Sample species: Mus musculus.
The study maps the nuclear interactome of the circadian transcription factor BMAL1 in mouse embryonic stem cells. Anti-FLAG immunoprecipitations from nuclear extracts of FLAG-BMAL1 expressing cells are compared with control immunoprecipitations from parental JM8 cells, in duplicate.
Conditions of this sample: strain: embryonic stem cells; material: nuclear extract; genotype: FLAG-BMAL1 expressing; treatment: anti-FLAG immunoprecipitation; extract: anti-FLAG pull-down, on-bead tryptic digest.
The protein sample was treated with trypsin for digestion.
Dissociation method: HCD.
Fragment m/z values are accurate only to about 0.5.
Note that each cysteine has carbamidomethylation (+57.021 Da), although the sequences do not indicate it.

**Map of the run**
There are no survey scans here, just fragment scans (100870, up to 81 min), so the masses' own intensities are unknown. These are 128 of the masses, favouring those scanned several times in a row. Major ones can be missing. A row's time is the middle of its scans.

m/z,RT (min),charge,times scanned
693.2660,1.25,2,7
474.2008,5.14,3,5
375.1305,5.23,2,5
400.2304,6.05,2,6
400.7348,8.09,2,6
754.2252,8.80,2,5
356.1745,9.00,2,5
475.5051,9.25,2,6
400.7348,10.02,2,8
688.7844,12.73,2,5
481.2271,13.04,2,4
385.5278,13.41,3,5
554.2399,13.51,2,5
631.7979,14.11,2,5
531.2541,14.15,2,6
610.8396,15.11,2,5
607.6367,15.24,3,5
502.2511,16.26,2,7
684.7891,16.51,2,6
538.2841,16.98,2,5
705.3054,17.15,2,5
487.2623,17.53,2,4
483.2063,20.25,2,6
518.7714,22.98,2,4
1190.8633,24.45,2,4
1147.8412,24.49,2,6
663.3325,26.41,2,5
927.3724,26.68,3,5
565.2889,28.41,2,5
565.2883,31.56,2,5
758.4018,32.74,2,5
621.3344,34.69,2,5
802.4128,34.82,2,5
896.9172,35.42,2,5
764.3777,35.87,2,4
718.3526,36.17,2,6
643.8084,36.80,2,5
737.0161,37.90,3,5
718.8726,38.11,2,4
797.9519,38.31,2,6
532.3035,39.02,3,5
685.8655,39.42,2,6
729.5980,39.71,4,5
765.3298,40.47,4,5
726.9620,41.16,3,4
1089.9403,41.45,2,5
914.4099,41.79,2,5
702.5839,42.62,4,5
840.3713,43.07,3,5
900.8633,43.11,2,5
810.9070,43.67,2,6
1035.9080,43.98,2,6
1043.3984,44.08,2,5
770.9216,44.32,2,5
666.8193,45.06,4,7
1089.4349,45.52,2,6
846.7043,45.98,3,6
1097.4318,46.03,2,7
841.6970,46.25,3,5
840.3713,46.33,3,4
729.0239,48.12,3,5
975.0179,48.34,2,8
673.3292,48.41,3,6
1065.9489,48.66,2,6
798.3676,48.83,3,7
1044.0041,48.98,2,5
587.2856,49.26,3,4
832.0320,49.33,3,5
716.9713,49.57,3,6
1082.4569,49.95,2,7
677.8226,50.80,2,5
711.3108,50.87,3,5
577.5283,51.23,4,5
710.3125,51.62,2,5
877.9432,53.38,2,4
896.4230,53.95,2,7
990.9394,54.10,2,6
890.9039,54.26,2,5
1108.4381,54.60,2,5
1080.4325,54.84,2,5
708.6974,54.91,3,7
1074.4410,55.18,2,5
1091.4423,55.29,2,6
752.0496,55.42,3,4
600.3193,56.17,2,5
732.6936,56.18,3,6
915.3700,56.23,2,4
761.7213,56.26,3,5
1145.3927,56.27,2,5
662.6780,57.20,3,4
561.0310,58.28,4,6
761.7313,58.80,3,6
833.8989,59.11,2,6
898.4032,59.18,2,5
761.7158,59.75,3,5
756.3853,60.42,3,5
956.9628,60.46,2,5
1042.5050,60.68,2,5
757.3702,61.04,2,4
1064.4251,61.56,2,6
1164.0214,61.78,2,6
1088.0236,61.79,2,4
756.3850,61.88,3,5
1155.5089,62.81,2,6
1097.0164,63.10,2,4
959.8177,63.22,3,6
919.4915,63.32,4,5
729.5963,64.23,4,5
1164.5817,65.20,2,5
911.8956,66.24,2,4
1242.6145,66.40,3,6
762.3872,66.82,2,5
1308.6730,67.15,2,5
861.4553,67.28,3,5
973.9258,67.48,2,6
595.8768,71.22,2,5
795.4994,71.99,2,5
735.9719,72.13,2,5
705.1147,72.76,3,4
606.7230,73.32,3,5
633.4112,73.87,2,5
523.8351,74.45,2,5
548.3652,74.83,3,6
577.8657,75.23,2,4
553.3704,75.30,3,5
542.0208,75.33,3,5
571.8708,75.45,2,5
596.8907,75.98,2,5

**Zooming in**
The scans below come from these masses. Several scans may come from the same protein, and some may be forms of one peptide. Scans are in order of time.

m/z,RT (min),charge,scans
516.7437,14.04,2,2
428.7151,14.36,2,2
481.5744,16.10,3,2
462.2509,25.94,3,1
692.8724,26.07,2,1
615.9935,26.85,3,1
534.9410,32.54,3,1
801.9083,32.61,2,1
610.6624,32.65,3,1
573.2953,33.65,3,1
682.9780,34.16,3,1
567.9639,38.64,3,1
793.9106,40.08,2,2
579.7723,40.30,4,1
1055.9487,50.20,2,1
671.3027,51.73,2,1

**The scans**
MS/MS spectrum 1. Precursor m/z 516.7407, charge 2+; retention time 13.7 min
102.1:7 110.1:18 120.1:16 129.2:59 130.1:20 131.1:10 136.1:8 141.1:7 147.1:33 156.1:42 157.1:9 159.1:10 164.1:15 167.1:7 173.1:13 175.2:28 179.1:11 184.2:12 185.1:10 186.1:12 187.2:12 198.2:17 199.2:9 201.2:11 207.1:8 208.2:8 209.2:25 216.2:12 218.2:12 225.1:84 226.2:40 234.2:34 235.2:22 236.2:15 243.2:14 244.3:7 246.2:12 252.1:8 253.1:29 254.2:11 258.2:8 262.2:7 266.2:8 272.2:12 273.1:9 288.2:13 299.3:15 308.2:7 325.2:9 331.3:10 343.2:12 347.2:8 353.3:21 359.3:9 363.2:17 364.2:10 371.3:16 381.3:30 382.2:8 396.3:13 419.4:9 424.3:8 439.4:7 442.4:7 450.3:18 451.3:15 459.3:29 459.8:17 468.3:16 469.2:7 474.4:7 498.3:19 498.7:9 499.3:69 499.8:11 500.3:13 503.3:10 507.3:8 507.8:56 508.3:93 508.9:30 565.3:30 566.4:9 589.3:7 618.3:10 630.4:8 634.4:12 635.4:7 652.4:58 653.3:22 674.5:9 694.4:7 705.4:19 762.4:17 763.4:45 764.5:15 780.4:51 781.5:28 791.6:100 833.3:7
Proposed sequence: N[+0.9840]HQSPSFSK (almost certain)
Annotation: 225.1 a2, 129.2 y1-H2O, 652.4 y6, 507.8 prec-H2O++, 780.4 y7, 234.2 y2, 147.1 y1, 565.3 y5, 381.3 y3 or b3, 253.1 b2, 781.5 y7 isotope, 653.3 y6 isotope, 353.3 a3, 450.3 b4-H2O or y4-H2O, 110.1 immonium H, 762.4 y7-H2O, 363.2 b3-H2O, 468.3 y4, 120.1 immonium F, 634.4 b6-H2O or y6-H2O, 216.2 y2-H2O, 566.4 y5 isotope

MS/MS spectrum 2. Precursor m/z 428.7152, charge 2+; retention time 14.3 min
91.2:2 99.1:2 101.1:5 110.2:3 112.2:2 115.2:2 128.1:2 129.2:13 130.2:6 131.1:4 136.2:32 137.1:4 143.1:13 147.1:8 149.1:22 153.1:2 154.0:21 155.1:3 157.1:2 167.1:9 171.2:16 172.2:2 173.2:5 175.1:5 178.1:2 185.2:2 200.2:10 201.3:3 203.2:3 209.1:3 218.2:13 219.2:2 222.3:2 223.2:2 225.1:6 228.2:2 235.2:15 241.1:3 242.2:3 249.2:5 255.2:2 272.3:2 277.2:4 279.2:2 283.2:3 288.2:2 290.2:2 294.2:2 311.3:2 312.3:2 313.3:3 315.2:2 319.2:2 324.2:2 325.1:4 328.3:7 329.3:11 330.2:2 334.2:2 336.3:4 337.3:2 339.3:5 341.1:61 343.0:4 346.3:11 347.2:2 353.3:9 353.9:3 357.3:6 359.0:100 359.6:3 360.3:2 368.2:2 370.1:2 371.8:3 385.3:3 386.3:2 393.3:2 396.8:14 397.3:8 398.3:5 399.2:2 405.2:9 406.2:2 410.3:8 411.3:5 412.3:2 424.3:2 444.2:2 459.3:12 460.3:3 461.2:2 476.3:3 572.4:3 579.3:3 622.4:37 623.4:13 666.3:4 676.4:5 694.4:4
Proposed sequence: SM[+15.9949]YIQAK (almost certain)
Annotation: 622.4 y5, 136.2 immonium Y, 235.2 b2, 218.2 y2, 129.2 y1-H2O, 623.4 y5 isotope, 459.3 y4, 346.3 y3, 329.3 y3-NH3, 200.2 y2-H2O, 147.1 y1, 328.3 y3-H2O, 460.3 y4 isotope

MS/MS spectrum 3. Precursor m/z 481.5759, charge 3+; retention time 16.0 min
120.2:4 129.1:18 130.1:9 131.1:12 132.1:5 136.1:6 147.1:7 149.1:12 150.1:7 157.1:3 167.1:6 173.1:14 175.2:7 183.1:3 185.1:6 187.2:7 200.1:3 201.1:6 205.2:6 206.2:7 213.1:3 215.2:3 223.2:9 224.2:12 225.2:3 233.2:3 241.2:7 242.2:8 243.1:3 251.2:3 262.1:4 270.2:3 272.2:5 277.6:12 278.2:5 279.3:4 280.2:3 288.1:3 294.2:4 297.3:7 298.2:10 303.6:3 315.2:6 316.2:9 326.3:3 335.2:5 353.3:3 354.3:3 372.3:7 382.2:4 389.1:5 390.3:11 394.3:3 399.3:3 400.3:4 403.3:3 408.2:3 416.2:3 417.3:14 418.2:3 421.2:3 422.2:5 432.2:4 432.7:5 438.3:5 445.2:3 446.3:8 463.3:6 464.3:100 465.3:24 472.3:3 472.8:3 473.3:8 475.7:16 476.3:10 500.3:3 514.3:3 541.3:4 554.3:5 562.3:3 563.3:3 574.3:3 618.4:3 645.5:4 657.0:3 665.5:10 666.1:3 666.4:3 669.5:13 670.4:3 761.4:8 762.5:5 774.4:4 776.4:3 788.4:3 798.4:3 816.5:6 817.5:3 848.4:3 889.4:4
Proposed sequence: IFRVEEN[+0.9840]HQNR (almost certain)
Annotation: 464.3 y7++, 475.7 prec-H2O+++, 417.3 y3 or b3, 669.5 y5, 277.6 y4++, 131.1 b2++, 224.2 y5+++, 665.5 y10++, 175.2 y1, 554.3 y4, 645.5 b5, 120.2 immonium F, 889.4 b7, 774.4 b6, 670.4 y5 isotope, 798.4 y6

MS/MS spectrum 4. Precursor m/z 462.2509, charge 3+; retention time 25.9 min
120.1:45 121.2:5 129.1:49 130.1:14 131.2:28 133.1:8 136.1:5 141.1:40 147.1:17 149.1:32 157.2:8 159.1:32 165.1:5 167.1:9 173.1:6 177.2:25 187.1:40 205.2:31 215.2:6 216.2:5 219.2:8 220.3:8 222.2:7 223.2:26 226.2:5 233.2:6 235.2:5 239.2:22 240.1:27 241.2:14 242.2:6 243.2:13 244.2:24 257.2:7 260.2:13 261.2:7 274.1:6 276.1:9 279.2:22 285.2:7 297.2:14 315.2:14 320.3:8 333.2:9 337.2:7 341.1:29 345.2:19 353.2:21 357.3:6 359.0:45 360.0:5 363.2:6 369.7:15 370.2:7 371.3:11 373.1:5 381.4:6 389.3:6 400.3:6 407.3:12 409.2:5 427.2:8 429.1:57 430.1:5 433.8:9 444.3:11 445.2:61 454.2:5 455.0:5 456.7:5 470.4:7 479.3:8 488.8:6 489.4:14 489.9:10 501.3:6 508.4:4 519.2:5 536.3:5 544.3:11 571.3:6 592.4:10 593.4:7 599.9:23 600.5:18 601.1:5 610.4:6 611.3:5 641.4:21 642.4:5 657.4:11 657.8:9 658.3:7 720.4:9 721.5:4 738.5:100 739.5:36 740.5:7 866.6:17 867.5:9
Proposed sequence: ADGFQKPPHFIK (almost certain)
Annotation: 738.5 y6, 129.1 y1-H2O, 120.1 immonium F, 187.1 b2, 739.5 y6 isotope, 159.1 a2, 244.2 b3, 599.9 y10++, 641.4 y5, 147.1 y1, 866.6 y7, 369.7 y6++, 243.2 y2-NH3, 260.2 y2, 407.3 y3, 544.3 y4, 657.4 y11++, 489.9 b9++, 867.5 y7 isotope, 433.8 y7++, 501.3 b5-H2O, 642.4 y5 isotope, 519.2 b5

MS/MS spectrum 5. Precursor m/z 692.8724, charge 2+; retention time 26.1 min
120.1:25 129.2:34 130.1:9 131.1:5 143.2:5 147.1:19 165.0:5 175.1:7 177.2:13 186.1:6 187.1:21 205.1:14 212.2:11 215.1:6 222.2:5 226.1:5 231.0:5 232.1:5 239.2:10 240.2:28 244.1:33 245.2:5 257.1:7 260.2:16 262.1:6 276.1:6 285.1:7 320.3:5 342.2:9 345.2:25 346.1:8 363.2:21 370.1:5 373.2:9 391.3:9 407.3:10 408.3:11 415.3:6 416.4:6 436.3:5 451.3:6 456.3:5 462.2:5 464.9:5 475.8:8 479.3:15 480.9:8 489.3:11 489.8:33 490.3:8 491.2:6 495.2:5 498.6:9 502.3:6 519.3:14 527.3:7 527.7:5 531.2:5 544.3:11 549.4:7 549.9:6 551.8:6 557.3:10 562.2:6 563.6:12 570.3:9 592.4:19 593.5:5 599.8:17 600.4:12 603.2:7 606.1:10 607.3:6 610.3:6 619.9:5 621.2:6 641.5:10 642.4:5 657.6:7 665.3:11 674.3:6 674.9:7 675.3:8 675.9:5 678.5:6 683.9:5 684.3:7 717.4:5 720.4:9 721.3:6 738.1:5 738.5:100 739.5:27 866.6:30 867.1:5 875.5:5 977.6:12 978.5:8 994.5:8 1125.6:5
Same neutral mass as scan 4, in a different charge state and at about the same time. The peaks in common include scan 4's y1, y2, y3, y4, y5, y6, y7 and y10++.
Proposed sequence: ADGFQKPPHFIK (almost certain)
Annotation: 738.5 y6, 129.2 y1-H2O, 489.8 b9++, 244.1 b3, 866.6 y7, 739.5 y6 isotope, 120.1 immonium F, 187.1 b2, 363.2 a4, 147.1 y1, 599.8 y10++, 260.2 y2, 519.3 b5, 977.6 y8-NH3, 544.3 y4, 641.5 y5, 407.3 y3, 373.2 b4-H2O, 391.3 b4, 994.5 y8, 978.5 b9, 527.3 y4-NH3, 502.3 b5-NH3, 1125.6 b10, 226.1 b3-H2O, 642.4 y5 isotope

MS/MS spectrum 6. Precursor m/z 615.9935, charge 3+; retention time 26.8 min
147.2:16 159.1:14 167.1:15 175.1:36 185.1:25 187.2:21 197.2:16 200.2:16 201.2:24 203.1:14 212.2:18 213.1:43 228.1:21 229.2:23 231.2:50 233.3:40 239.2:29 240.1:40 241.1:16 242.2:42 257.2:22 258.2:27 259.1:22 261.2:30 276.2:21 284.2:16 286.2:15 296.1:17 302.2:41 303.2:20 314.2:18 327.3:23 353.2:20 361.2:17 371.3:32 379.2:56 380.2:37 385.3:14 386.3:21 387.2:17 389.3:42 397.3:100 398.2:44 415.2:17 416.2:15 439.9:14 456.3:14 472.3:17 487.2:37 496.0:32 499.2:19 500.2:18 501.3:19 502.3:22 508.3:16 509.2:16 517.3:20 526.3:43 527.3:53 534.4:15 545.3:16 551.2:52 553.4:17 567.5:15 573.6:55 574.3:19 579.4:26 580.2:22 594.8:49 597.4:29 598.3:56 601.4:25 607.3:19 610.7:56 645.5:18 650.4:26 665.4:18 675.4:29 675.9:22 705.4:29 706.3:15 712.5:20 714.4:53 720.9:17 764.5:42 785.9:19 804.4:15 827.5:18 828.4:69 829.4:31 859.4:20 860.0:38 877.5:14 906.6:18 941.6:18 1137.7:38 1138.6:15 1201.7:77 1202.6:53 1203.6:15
Proposed sequence: KFIQKPYINYTM[+15.9949]QR (almost certain)
Annotation: 1201.7 y9, 828.4 y6, 573.6 y13+++, 1202.6 y9 isotope, 714.4 y5, 551.2 y4, 389.3 b3, 175.1 y1, 371.3 b3-H2O, 829.4 y6 isotope, 258.2 b2-H2O, 601.4 y9++, 276.2 b2, 517.3 b4, 859.4 y13++, 303.2 y2, 785.9 y12++, 941.6 y7, 827.5 b13-H2O++, 645.5 b5, 665.4 y10++, 361.2 a3, 286.2 y2-NH3

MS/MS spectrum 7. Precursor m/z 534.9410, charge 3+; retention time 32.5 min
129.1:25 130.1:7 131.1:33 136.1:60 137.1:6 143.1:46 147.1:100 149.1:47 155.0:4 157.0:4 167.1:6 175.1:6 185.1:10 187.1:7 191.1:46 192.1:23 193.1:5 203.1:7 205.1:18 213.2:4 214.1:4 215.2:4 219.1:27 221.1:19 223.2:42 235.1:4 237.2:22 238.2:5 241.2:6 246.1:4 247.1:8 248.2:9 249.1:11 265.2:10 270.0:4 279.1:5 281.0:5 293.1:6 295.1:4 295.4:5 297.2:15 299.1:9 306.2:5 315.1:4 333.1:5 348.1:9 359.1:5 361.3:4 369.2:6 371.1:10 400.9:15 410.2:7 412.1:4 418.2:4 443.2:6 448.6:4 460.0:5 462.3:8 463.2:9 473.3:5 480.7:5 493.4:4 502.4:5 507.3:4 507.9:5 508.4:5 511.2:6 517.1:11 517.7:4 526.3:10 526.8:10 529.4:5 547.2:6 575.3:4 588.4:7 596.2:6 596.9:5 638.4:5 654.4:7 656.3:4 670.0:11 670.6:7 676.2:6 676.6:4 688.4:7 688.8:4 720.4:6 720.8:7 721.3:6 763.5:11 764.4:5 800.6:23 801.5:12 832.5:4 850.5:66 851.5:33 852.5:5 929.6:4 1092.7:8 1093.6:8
Proposed sequence: YTM[+15.9949]VYEPDKTLVK (almost certain)
Annotation: 147.1 y1, 136.1 immonium Y, 129.1 y1-H2O, 800.6 y7, 237.2 a2, 400.9 y7++, 801.5 y7 isotope, 670.0 y11++, 265.2 b2, 247.1 b2-H2O, 1092.7 y9, 588.4 y5, 511.2 b4, 246.1 y2, 929.6 y8, 412.1 b3

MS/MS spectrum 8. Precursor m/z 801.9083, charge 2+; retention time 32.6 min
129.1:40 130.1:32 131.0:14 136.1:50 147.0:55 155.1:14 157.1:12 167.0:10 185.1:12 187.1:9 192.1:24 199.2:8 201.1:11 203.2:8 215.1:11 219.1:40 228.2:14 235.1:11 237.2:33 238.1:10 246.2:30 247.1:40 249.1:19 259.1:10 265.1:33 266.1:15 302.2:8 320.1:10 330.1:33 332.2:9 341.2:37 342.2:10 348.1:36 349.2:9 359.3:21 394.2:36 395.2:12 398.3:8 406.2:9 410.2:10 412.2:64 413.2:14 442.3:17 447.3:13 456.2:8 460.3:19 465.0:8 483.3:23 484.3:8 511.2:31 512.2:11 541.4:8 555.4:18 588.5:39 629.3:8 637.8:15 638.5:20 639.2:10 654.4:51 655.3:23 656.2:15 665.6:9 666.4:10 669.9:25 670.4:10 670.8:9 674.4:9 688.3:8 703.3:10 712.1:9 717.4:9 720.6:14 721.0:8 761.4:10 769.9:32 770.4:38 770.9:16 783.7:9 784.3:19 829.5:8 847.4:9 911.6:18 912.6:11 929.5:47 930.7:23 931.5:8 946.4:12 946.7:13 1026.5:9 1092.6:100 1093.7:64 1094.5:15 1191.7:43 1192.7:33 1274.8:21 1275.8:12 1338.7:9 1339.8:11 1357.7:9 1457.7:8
Same neutral mass as scan 7, at another charge and at about the same time. Recurring here: scan 7's b3, b4, y1, y2, y5, y8, y9 and y11++.
Proposed sequence: YTM[+15.9949]VYEPDKTLVK (almost certain)
Annotation: 1092.6 y9, 412.2 b3, 1093.7 y9 isotope, 147.0 y1, 929.5 y8, 1191.7 y10, 247.1 b2-H2O, 129.1 y1-H2O, 588.5 y5, 394.2 b3-H2O, 237.2 a2, 1192.7 y10 isotope, 265.1 b2, 511.2 b4, 246.2 y2, 669.9 y11++, 930.7 y8 isotope, 483.3 a4, 359.3 y3, 460.3 y4, 911.6 y8-H2O, 442.3 y4-H2O, 228.2 y2-H2O, 720.6 y12++, 413.2 b3 isotope, 395.2 b3-H2O isotope, 512.2 b4 isotope, 703.3 y6, 674.4 b5, 1338.7 y11, 1357.7 b11

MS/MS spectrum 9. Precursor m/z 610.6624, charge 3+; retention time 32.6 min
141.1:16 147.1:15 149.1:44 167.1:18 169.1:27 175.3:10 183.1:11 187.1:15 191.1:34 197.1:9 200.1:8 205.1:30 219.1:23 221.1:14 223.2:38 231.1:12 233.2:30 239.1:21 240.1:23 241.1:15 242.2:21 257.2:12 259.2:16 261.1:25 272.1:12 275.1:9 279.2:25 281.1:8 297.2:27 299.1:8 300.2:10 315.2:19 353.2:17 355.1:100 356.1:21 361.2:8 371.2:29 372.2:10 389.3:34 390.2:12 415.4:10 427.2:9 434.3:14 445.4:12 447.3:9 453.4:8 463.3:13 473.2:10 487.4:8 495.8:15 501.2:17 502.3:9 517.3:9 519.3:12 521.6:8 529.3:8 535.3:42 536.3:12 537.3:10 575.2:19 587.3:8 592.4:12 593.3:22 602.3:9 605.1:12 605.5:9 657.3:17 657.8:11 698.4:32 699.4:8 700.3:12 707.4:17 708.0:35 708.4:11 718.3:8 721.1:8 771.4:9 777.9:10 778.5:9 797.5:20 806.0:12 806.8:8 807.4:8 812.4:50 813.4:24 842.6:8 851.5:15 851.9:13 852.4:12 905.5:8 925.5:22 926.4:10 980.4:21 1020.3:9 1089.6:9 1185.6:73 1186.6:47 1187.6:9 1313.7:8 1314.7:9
Relative to scan 6, the neutral mass is about 15.99 Da lighter. The peaks in common include scan 6's b3 and y1. Moved by the same mass: that scan's y4 to 535.3, y5 to 698.4, y6 to 812.4, y7 to 925.5, y9 to 1185.6.
Proposed sequence: KFIQKPYINYTMQR (almost certain)
Annotation: 1185.6 y9, 812.4 y6, 1186.6 y9 isotope, 535.3 y4, 389.3 b3, 698.4 y5, 813.4 y6 isotope, 925.5 y7, 593.3 y9++, 657.3 y10++, 259.2 b2-NH3 or b4++, 851.5 y13++, 434.3 y3, 463.3 y7++, 390.2 b3 isotope, 536.3 y4 isotope, 926.4 y7 isotope, 175.3 y1, 777.9 y12++, 517.3 b4 or y4-H2O, 1313.7 y10, 453.4 b7++, 905.5 b7, 699.4 y5 isotope, 842.6 y13-H2O++, 361.2 a3

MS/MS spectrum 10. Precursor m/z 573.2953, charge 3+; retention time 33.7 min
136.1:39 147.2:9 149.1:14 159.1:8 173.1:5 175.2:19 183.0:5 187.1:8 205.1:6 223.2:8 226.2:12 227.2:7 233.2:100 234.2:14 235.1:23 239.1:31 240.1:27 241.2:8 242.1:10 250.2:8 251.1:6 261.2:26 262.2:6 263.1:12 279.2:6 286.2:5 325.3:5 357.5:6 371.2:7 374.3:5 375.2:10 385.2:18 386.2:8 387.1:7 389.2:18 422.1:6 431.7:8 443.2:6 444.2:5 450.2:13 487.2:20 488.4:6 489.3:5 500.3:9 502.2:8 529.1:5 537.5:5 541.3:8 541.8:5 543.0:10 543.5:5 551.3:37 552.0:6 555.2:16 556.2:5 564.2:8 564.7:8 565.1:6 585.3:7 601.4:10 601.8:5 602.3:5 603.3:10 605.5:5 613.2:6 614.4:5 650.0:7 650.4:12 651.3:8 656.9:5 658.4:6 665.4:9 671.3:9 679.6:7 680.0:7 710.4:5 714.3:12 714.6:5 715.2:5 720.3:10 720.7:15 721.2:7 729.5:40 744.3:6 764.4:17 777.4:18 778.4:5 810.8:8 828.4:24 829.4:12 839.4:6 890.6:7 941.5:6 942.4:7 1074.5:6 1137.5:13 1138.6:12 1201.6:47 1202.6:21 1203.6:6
Against scan 6, this peptide measures about 128.09 Da lighter. Recurring here: that scan's y1, y4, y5, y6, y7, y9, y9++ and y10++. Shifted by that mass: scan 6's b3 to 261.2 (b2 here).
Proposed sequence: FIQKPYINYTM[+15.9949]QR (almost certain)
Annotation: 233.2 a2, 1201.6 y9, 729.5 y11++, 136.1 immonium Y, 551.3 y4, 261.2 b2, 828.4 y6, 1202.6 y9 isotope, 175.2 y1, 389.2 b3 or b6++, 777.4 b6, 450.2 y3, 714.3 y5, 829.4 y6 isotope, 601.4 y9++, 665.4 y10++, 500.3 b4-NH3, 890.6 b7, 941.5 y7, 778.4 b6 isotope

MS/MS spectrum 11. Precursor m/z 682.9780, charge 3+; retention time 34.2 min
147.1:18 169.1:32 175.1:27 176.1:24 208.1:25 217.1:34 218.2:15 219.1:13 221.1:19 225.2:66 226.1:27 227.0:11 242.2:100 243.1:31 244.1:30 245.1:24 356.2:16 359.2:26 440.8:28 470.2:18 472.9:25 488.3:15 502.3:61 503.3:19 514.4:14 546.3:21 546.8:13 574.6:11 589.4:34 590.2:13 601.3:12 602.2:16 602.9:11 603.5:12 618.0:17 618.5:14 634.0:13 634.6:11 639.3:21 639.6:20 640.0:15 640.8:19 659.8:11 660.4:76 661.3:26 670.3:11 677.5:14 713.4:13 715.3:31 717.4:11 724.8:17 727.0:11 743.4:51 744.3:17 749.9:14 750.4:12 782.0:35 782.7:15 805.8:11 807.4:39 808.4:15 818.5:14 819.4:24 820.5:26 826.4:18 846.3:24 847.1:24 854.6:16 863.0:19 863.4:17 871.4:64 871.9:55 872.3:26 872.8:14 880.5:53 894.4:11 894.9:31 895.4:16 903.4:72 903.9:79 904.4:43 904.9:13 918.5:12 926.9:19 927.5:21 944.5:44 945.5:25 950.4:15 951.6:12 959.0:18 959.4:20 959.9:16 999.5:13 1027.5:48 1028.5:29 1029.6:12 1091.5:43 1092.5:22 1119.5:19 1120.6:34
Proposed sequence: LQNEDENIFHM[+15.9949]ASPTER (almost certain)
Annotation: 242.2 b2, 903.9 y15++, 660.4 y6, 225.2 b2-NH3, 502.3 y4, 944.5 y8, 1091.5 y9, 807.4 y7, 782.0 y13++, 589.4 y5, 175.1 y1, 661.3 y6 isotope, 472.9 y8++, 945.5 y8 isotope, 846.3 y14++, 1092.5 y9 isotope, 546.3 y9++, 503.3 y4 isotope, 826.4 b7-NH3, 356.2 b3, 808.4 y7 isotope, 590.2 y5 isotope, 659.8 y11++, 602.9 y10++ or y15+++

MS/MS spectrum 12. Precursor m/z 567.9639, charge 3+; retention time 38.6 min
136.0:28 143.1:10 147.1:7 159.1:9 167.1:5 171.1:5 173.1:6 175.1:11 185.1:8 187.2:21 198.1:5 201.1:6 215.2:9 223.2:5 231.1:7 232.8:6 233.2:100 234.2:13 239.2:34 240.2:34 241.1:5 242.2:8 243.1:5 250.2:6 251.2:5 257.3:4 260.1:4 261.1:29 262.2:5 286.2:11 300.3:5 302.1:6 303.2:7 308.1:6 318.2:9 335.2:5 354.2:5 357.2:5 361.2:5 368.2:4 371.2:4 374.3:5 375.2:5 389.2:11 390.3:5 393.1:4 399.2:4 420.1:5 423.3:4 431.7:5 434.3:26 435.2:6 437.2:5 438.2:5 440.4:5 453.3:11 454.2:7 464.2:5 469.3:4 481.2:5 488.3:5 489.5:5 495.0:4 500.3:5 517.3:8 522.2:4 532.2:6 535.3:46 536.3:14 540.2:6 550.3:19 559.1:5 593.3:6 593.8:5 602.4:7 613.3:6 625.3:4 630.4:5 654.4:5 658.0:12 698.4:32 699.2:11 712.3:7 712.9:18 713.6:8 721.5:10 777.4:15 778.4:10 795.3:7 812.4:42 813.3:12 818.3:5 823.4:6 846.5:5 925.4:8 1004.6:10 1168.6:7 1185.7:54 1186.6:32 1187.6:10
Against scan 10, this peptide measures about 15.99 Da lighter. The peaks in common include scan 10's b2, b6 and y1. Shifted by that mass: scan 10's y3 to 434.3, y4 to 535.3, y5 to 698.4, y6 to 812.4, y7 to 925.4.
Proposed sequence: FIQKPYINYTMQR (almost certain)
Annotation: 233.2 a2, 1185.7 y9, 535.3 y4, 812.4 y6, 1186.6 y9 isotope, 698.4 y5, 261.1 b2, 136.0 immonium Y, 434.3 y3, 777.4 b6, 536.3 y4 isotope, 813.3 y6 isotope, 389.2 b3 or b6++, 286.2 y2-NH3, 699.2 y5 isotope, 175.1 y1, 721.5 y11++, 1004.6 b8, 778.4 b6 isotope, 925.4 y7, 303.2 y2, 593.3 y9++, 435.2 y3 isotope, 500.3 b4-NH3

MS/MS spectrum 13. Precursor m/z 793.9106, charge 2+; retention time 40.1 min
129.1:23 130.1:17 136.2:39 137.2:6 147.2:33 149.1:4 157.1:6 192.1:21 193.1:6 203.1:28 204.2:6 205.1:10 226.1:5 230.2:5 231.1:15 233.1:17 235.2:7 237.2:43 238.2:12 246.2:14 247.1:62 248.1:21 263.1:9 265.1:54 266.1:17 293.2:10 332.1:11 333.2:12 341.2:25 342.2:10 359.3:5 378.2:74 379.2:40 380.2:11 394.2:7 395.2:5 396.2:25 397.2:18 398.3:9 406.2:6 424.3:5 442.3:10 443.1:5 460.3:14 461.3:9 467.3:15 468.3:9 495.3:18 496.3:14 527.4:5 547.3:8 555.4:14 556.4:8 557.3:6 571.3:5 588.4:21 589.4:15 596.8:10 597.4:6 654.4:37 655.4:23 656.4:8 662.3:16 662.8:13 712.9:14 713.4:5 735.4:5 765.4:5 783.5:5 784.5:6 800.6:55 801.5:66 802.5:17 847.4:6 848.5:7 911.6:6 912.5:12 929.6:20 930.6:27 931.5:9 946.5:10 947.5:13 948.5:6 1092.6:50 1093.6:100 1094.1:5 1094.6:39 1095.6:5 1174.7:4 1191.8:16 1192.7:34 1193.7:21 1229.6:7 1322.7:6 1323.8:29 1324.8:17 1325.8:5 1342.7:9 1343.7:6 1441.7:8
Against scan 7, this peptide measures about 15.99 Da lighter. The peaks in common include scan 7's b2, y1, y2, y5, y7, y8 and y9. Moved by the same mass: that scan's b3 to 396.2, b4 to 495.3.
Proposed sequence: YTMVYEPDKTLVK (almost certain)
Annotation: 378.2 b3-H2O, 247.1 b2-H2O, 800.6 y7, 265.1 b2, 1092.6 y9, 237.2 a2, 147.2 y1, 341.2 y3-H2O, 396.2 b3, 129.1 y1-H2O, 588.4 y5, 929.6 y8, 495.3 b4, 1191.8 y10, 467.3 a4, 246.2 y2, 460.3 y4, 912.5 y8-NH3, 442.3 y4-H2O, 1322.7 y11, 911.6 y8-H2O, 783.5 y7-NH3, 359.3 y3, 571.3 y5-NH3, 1174.7 y10-NH3

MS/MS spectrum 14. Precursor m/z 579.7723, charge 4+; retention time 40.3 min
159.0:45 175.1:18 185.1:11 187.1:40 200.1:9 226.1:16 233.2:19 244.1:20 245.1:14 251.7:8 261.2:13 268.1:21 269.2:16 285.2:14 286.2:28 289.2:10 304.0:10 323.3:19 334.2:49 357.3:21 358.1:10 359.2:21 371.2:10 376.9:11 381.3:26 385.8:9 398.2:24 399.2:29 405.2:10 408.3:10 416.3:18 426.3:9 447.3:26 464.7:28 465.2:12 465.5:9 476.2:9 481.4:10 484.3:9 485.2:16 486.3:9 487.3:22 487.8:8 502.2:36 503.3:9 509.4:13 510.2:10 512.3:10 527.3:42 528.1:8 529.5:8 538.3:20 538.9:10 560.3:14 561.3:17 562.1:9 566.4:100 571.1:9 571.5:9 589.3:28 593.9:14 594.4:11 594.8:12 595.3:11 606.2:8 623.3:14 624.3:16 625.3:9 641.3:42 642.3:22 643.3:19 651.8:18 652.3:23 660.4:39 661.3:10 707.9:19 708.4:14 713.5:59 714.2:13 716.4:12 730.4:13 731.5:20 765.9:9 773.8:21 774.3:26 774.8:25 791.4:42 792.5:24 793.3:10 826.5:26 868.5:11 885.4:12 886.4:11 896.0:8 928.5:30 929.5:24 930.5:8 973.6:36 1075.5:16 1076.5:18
Relative to scan 11, this peptide measures about 269.15 Da heavier. Recurring here: that scan's y1, y4, y5 and y6.
Proposed sequence: ERLQNEDENIFHMASPTER (almost certain)
Annotation: 791.4 y7, 527.3 b4, 641.3 b5, 660.4 y6, 502.2 y4, 928.5 y8, 399.2 b3, 286.2 b2, 589.3 y5, 381.3 b3-H2O, 792.5 y7 isotope, 268.1 b2-H2O, 773.8 y13++, 538.3 y9++, 651.8 y11++, 175.1 y1, 1075.5 y9, 624.3 b5-NH3, 485.2 y4-NH3, 716.4 y12++, 885.4 b7, 405.2 y3, 661.3 y6 isotope, 385.8 b6++, 503.3 y4 isotope, 484.3 y4-H2O

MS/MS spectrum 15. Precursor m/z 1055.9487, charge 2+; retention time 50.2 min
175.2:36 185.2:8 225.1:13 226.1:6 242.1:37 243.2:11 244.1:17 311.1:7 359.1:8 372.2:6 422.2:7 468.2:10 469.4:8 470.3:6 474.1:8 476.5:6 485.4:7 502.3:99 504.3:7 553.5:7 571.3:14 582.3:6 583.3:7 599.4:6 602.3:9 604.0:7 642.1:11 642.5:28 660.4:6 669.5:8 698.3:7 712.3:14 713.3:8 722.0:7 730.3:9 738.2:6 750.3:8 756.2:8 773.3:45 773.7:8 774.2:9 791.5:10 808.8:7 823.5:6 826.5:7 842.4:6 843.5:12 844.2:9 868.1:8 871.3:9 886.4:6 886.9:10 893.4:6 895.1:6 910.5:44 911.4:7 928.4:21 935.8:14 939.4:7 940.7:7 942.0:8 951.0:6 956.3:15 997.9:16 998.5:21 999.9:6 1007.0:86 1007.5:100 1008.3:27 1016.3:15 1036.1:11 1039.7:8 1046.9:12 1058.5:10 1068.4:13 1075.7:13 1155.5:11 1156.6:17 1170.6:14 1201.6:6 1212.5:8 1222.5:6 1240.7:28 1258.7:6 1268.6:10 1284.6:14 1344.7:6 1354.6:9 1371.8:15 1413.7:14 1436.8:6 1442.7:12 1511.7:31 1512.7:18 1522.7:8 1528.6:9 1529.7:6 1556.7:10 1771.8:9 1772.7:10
Against scan 11, the neutral mass is about 63.97 Da heavier. Recurring here: that scan's b2, y1 and y4. Shifted by that mass, divided by the ion's charge: that scan's y7 to 871.3, y9 to 1155.5, y15++ to 935.8.
Proposed sequence: LQNEDENIFHMAS[+79.9663]PTER (almost certain)
Annotation: 1007.5 prec-H3PO4++, 502.3 y4, 773.3 y7-H3PO4, 910.5 y8-H3PO4, 242.1 b2, 175.2 y1, 1511.7 y12, 642.5 y6-H3PO4, 1240.7 b10, 1512.7 y12 isotope, 956.3 b8, 1371.8 b11, 1413.7 y12-H3PO4, 571.3 y5-H3PO4, 712.3 b6-NH3, 1284.6 y11-H3PO4, 1170.6 y10-H3PO4, 935.8 y15++, 225.1 b2-NH3, 843.5 b7, 1442.7 b12, 1046.9 prec-H2O++, 1155.5 y9, 468.2 b4-NH3, 1268.6 y10, 1772.7 y15-H3PO4 isotope, 1354.6 b11-NH3, 1528.6 y13-H3PO4, 1771.8 y15-H3PO4, 871.3 y7, 669.5 y5, 1212.5 a10, 713.3 b6-NH3 isotope, 583.3 b5-NH3, 939.4 b8-NH3, 826.5 b7-NH3, 911.4 y8-H3PO4 isotope, 1529.7 y13-H3PO4 isotope, 886.4 y15-H3PO4++, 582.3 b5-H2O

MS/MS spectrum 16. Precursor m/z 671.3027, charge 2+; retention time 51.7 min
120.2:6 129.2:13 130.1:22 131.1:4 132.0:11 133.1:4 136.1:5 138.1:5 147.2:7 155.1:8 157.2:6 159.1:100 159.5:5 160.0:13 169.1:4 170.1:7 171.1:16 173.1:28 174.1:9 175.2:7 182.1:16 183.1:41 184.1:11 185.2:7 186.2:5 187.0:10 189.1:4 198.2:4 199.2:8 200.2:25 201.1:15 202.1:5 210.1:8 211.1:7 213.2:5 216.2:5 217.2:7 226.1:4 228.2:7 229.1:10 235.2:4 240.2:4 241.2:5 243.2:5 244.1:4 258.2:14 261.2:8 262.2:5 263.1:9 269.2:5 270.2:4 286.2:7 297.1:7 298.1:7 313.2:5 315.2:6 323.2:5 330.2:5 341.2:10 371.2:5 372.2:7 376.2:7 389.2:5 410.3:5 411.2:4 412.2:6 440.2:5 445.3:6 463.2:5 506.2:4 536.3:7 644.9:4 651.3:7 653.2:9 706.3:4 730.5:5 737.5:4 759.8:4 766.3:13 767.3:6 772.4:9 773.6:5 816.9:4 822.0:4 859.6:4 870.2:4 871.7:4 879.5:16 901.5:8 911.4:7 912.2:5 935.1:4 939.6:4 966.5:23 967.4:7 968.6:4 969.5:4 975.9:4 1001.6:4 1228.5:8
Proposed sequence: IDM[+15.9949]SLDDFQNK (almost certain)
Annotation: 966.5 y8, 130.1 y1-NH3, 879.5 y7, 129.2 y1-H2O, 766.3 y6, 229.1 b2, 261.2 y2, 1228.5 y10, 967.4 y8 isotope, 372.2 y3-NH3, 376.2 b3, 651.3 y5, 536.3 y4, 147.2 y1, 445.3 b4-H2O, 120.2 immonium F, 767.3 y6 isotope, 463.2 b4, 389.2 y3, 243.2 y2-H2O, 371.2 y3-H2O

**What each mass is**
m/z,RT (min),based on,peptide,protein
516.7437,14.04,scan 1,N[+0.9840]HQSPSFSK,Bclaf3
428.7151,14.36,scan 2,SM[+15.9949]YIQAK,Bclaf3
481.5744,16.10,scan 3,IFRVEEN[+0.9840]HQNR,Bclaf3
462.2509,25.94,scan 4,ADGFQKPPHFIK,Bclaf3
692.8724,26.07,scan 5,ADGFQKPPHFIK,Bclaf3
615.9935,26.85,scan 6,KFIQKPYINYTM[+15.9949]QR,Bclaf3
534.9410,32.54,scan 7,YTM[+15.9949]VYEPDKTLVK,Bclaf3
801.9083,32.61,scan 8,YTM[+15.9949]VYEPDKTLVK,Bclaf3
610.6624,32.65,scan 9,KFIQKPYINYTMQR,Bclaf3
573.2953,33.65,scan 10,FIQKPYINYTM[+15.9949]QR,Bclaf3
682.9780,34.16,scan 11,LQNEDENIFHM[+15.9949]ASPTER,Bclaf3
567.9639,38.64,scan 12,FIQKPYINYTMQR,Bclaf3
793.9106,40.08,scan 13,YTMVYEPDKTLVK,Bclaf3
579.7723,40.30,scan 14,ERLQNEDENIFHMASPTER,Bclaf3
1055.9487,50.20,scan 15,LQNEDENIFHMAS[+79.9663]PTER,Bclaf3
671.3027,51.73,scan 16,IDM[+15.9949]SLDDFQNK,Bclaf3

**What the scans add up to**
- Scans 1, 2, 3, 4, 5, 6, 7, 8, 9, 10, 11, 12, 13, 14, 15 and 16: 10 peptides of BCLAF1 and THRAP3 family member 3 (Bclaf3, A2AG58). These scans cover residues 538-561, 578-605, 611-622, 627-640, 648-658 and 685-691 of its 752 residues.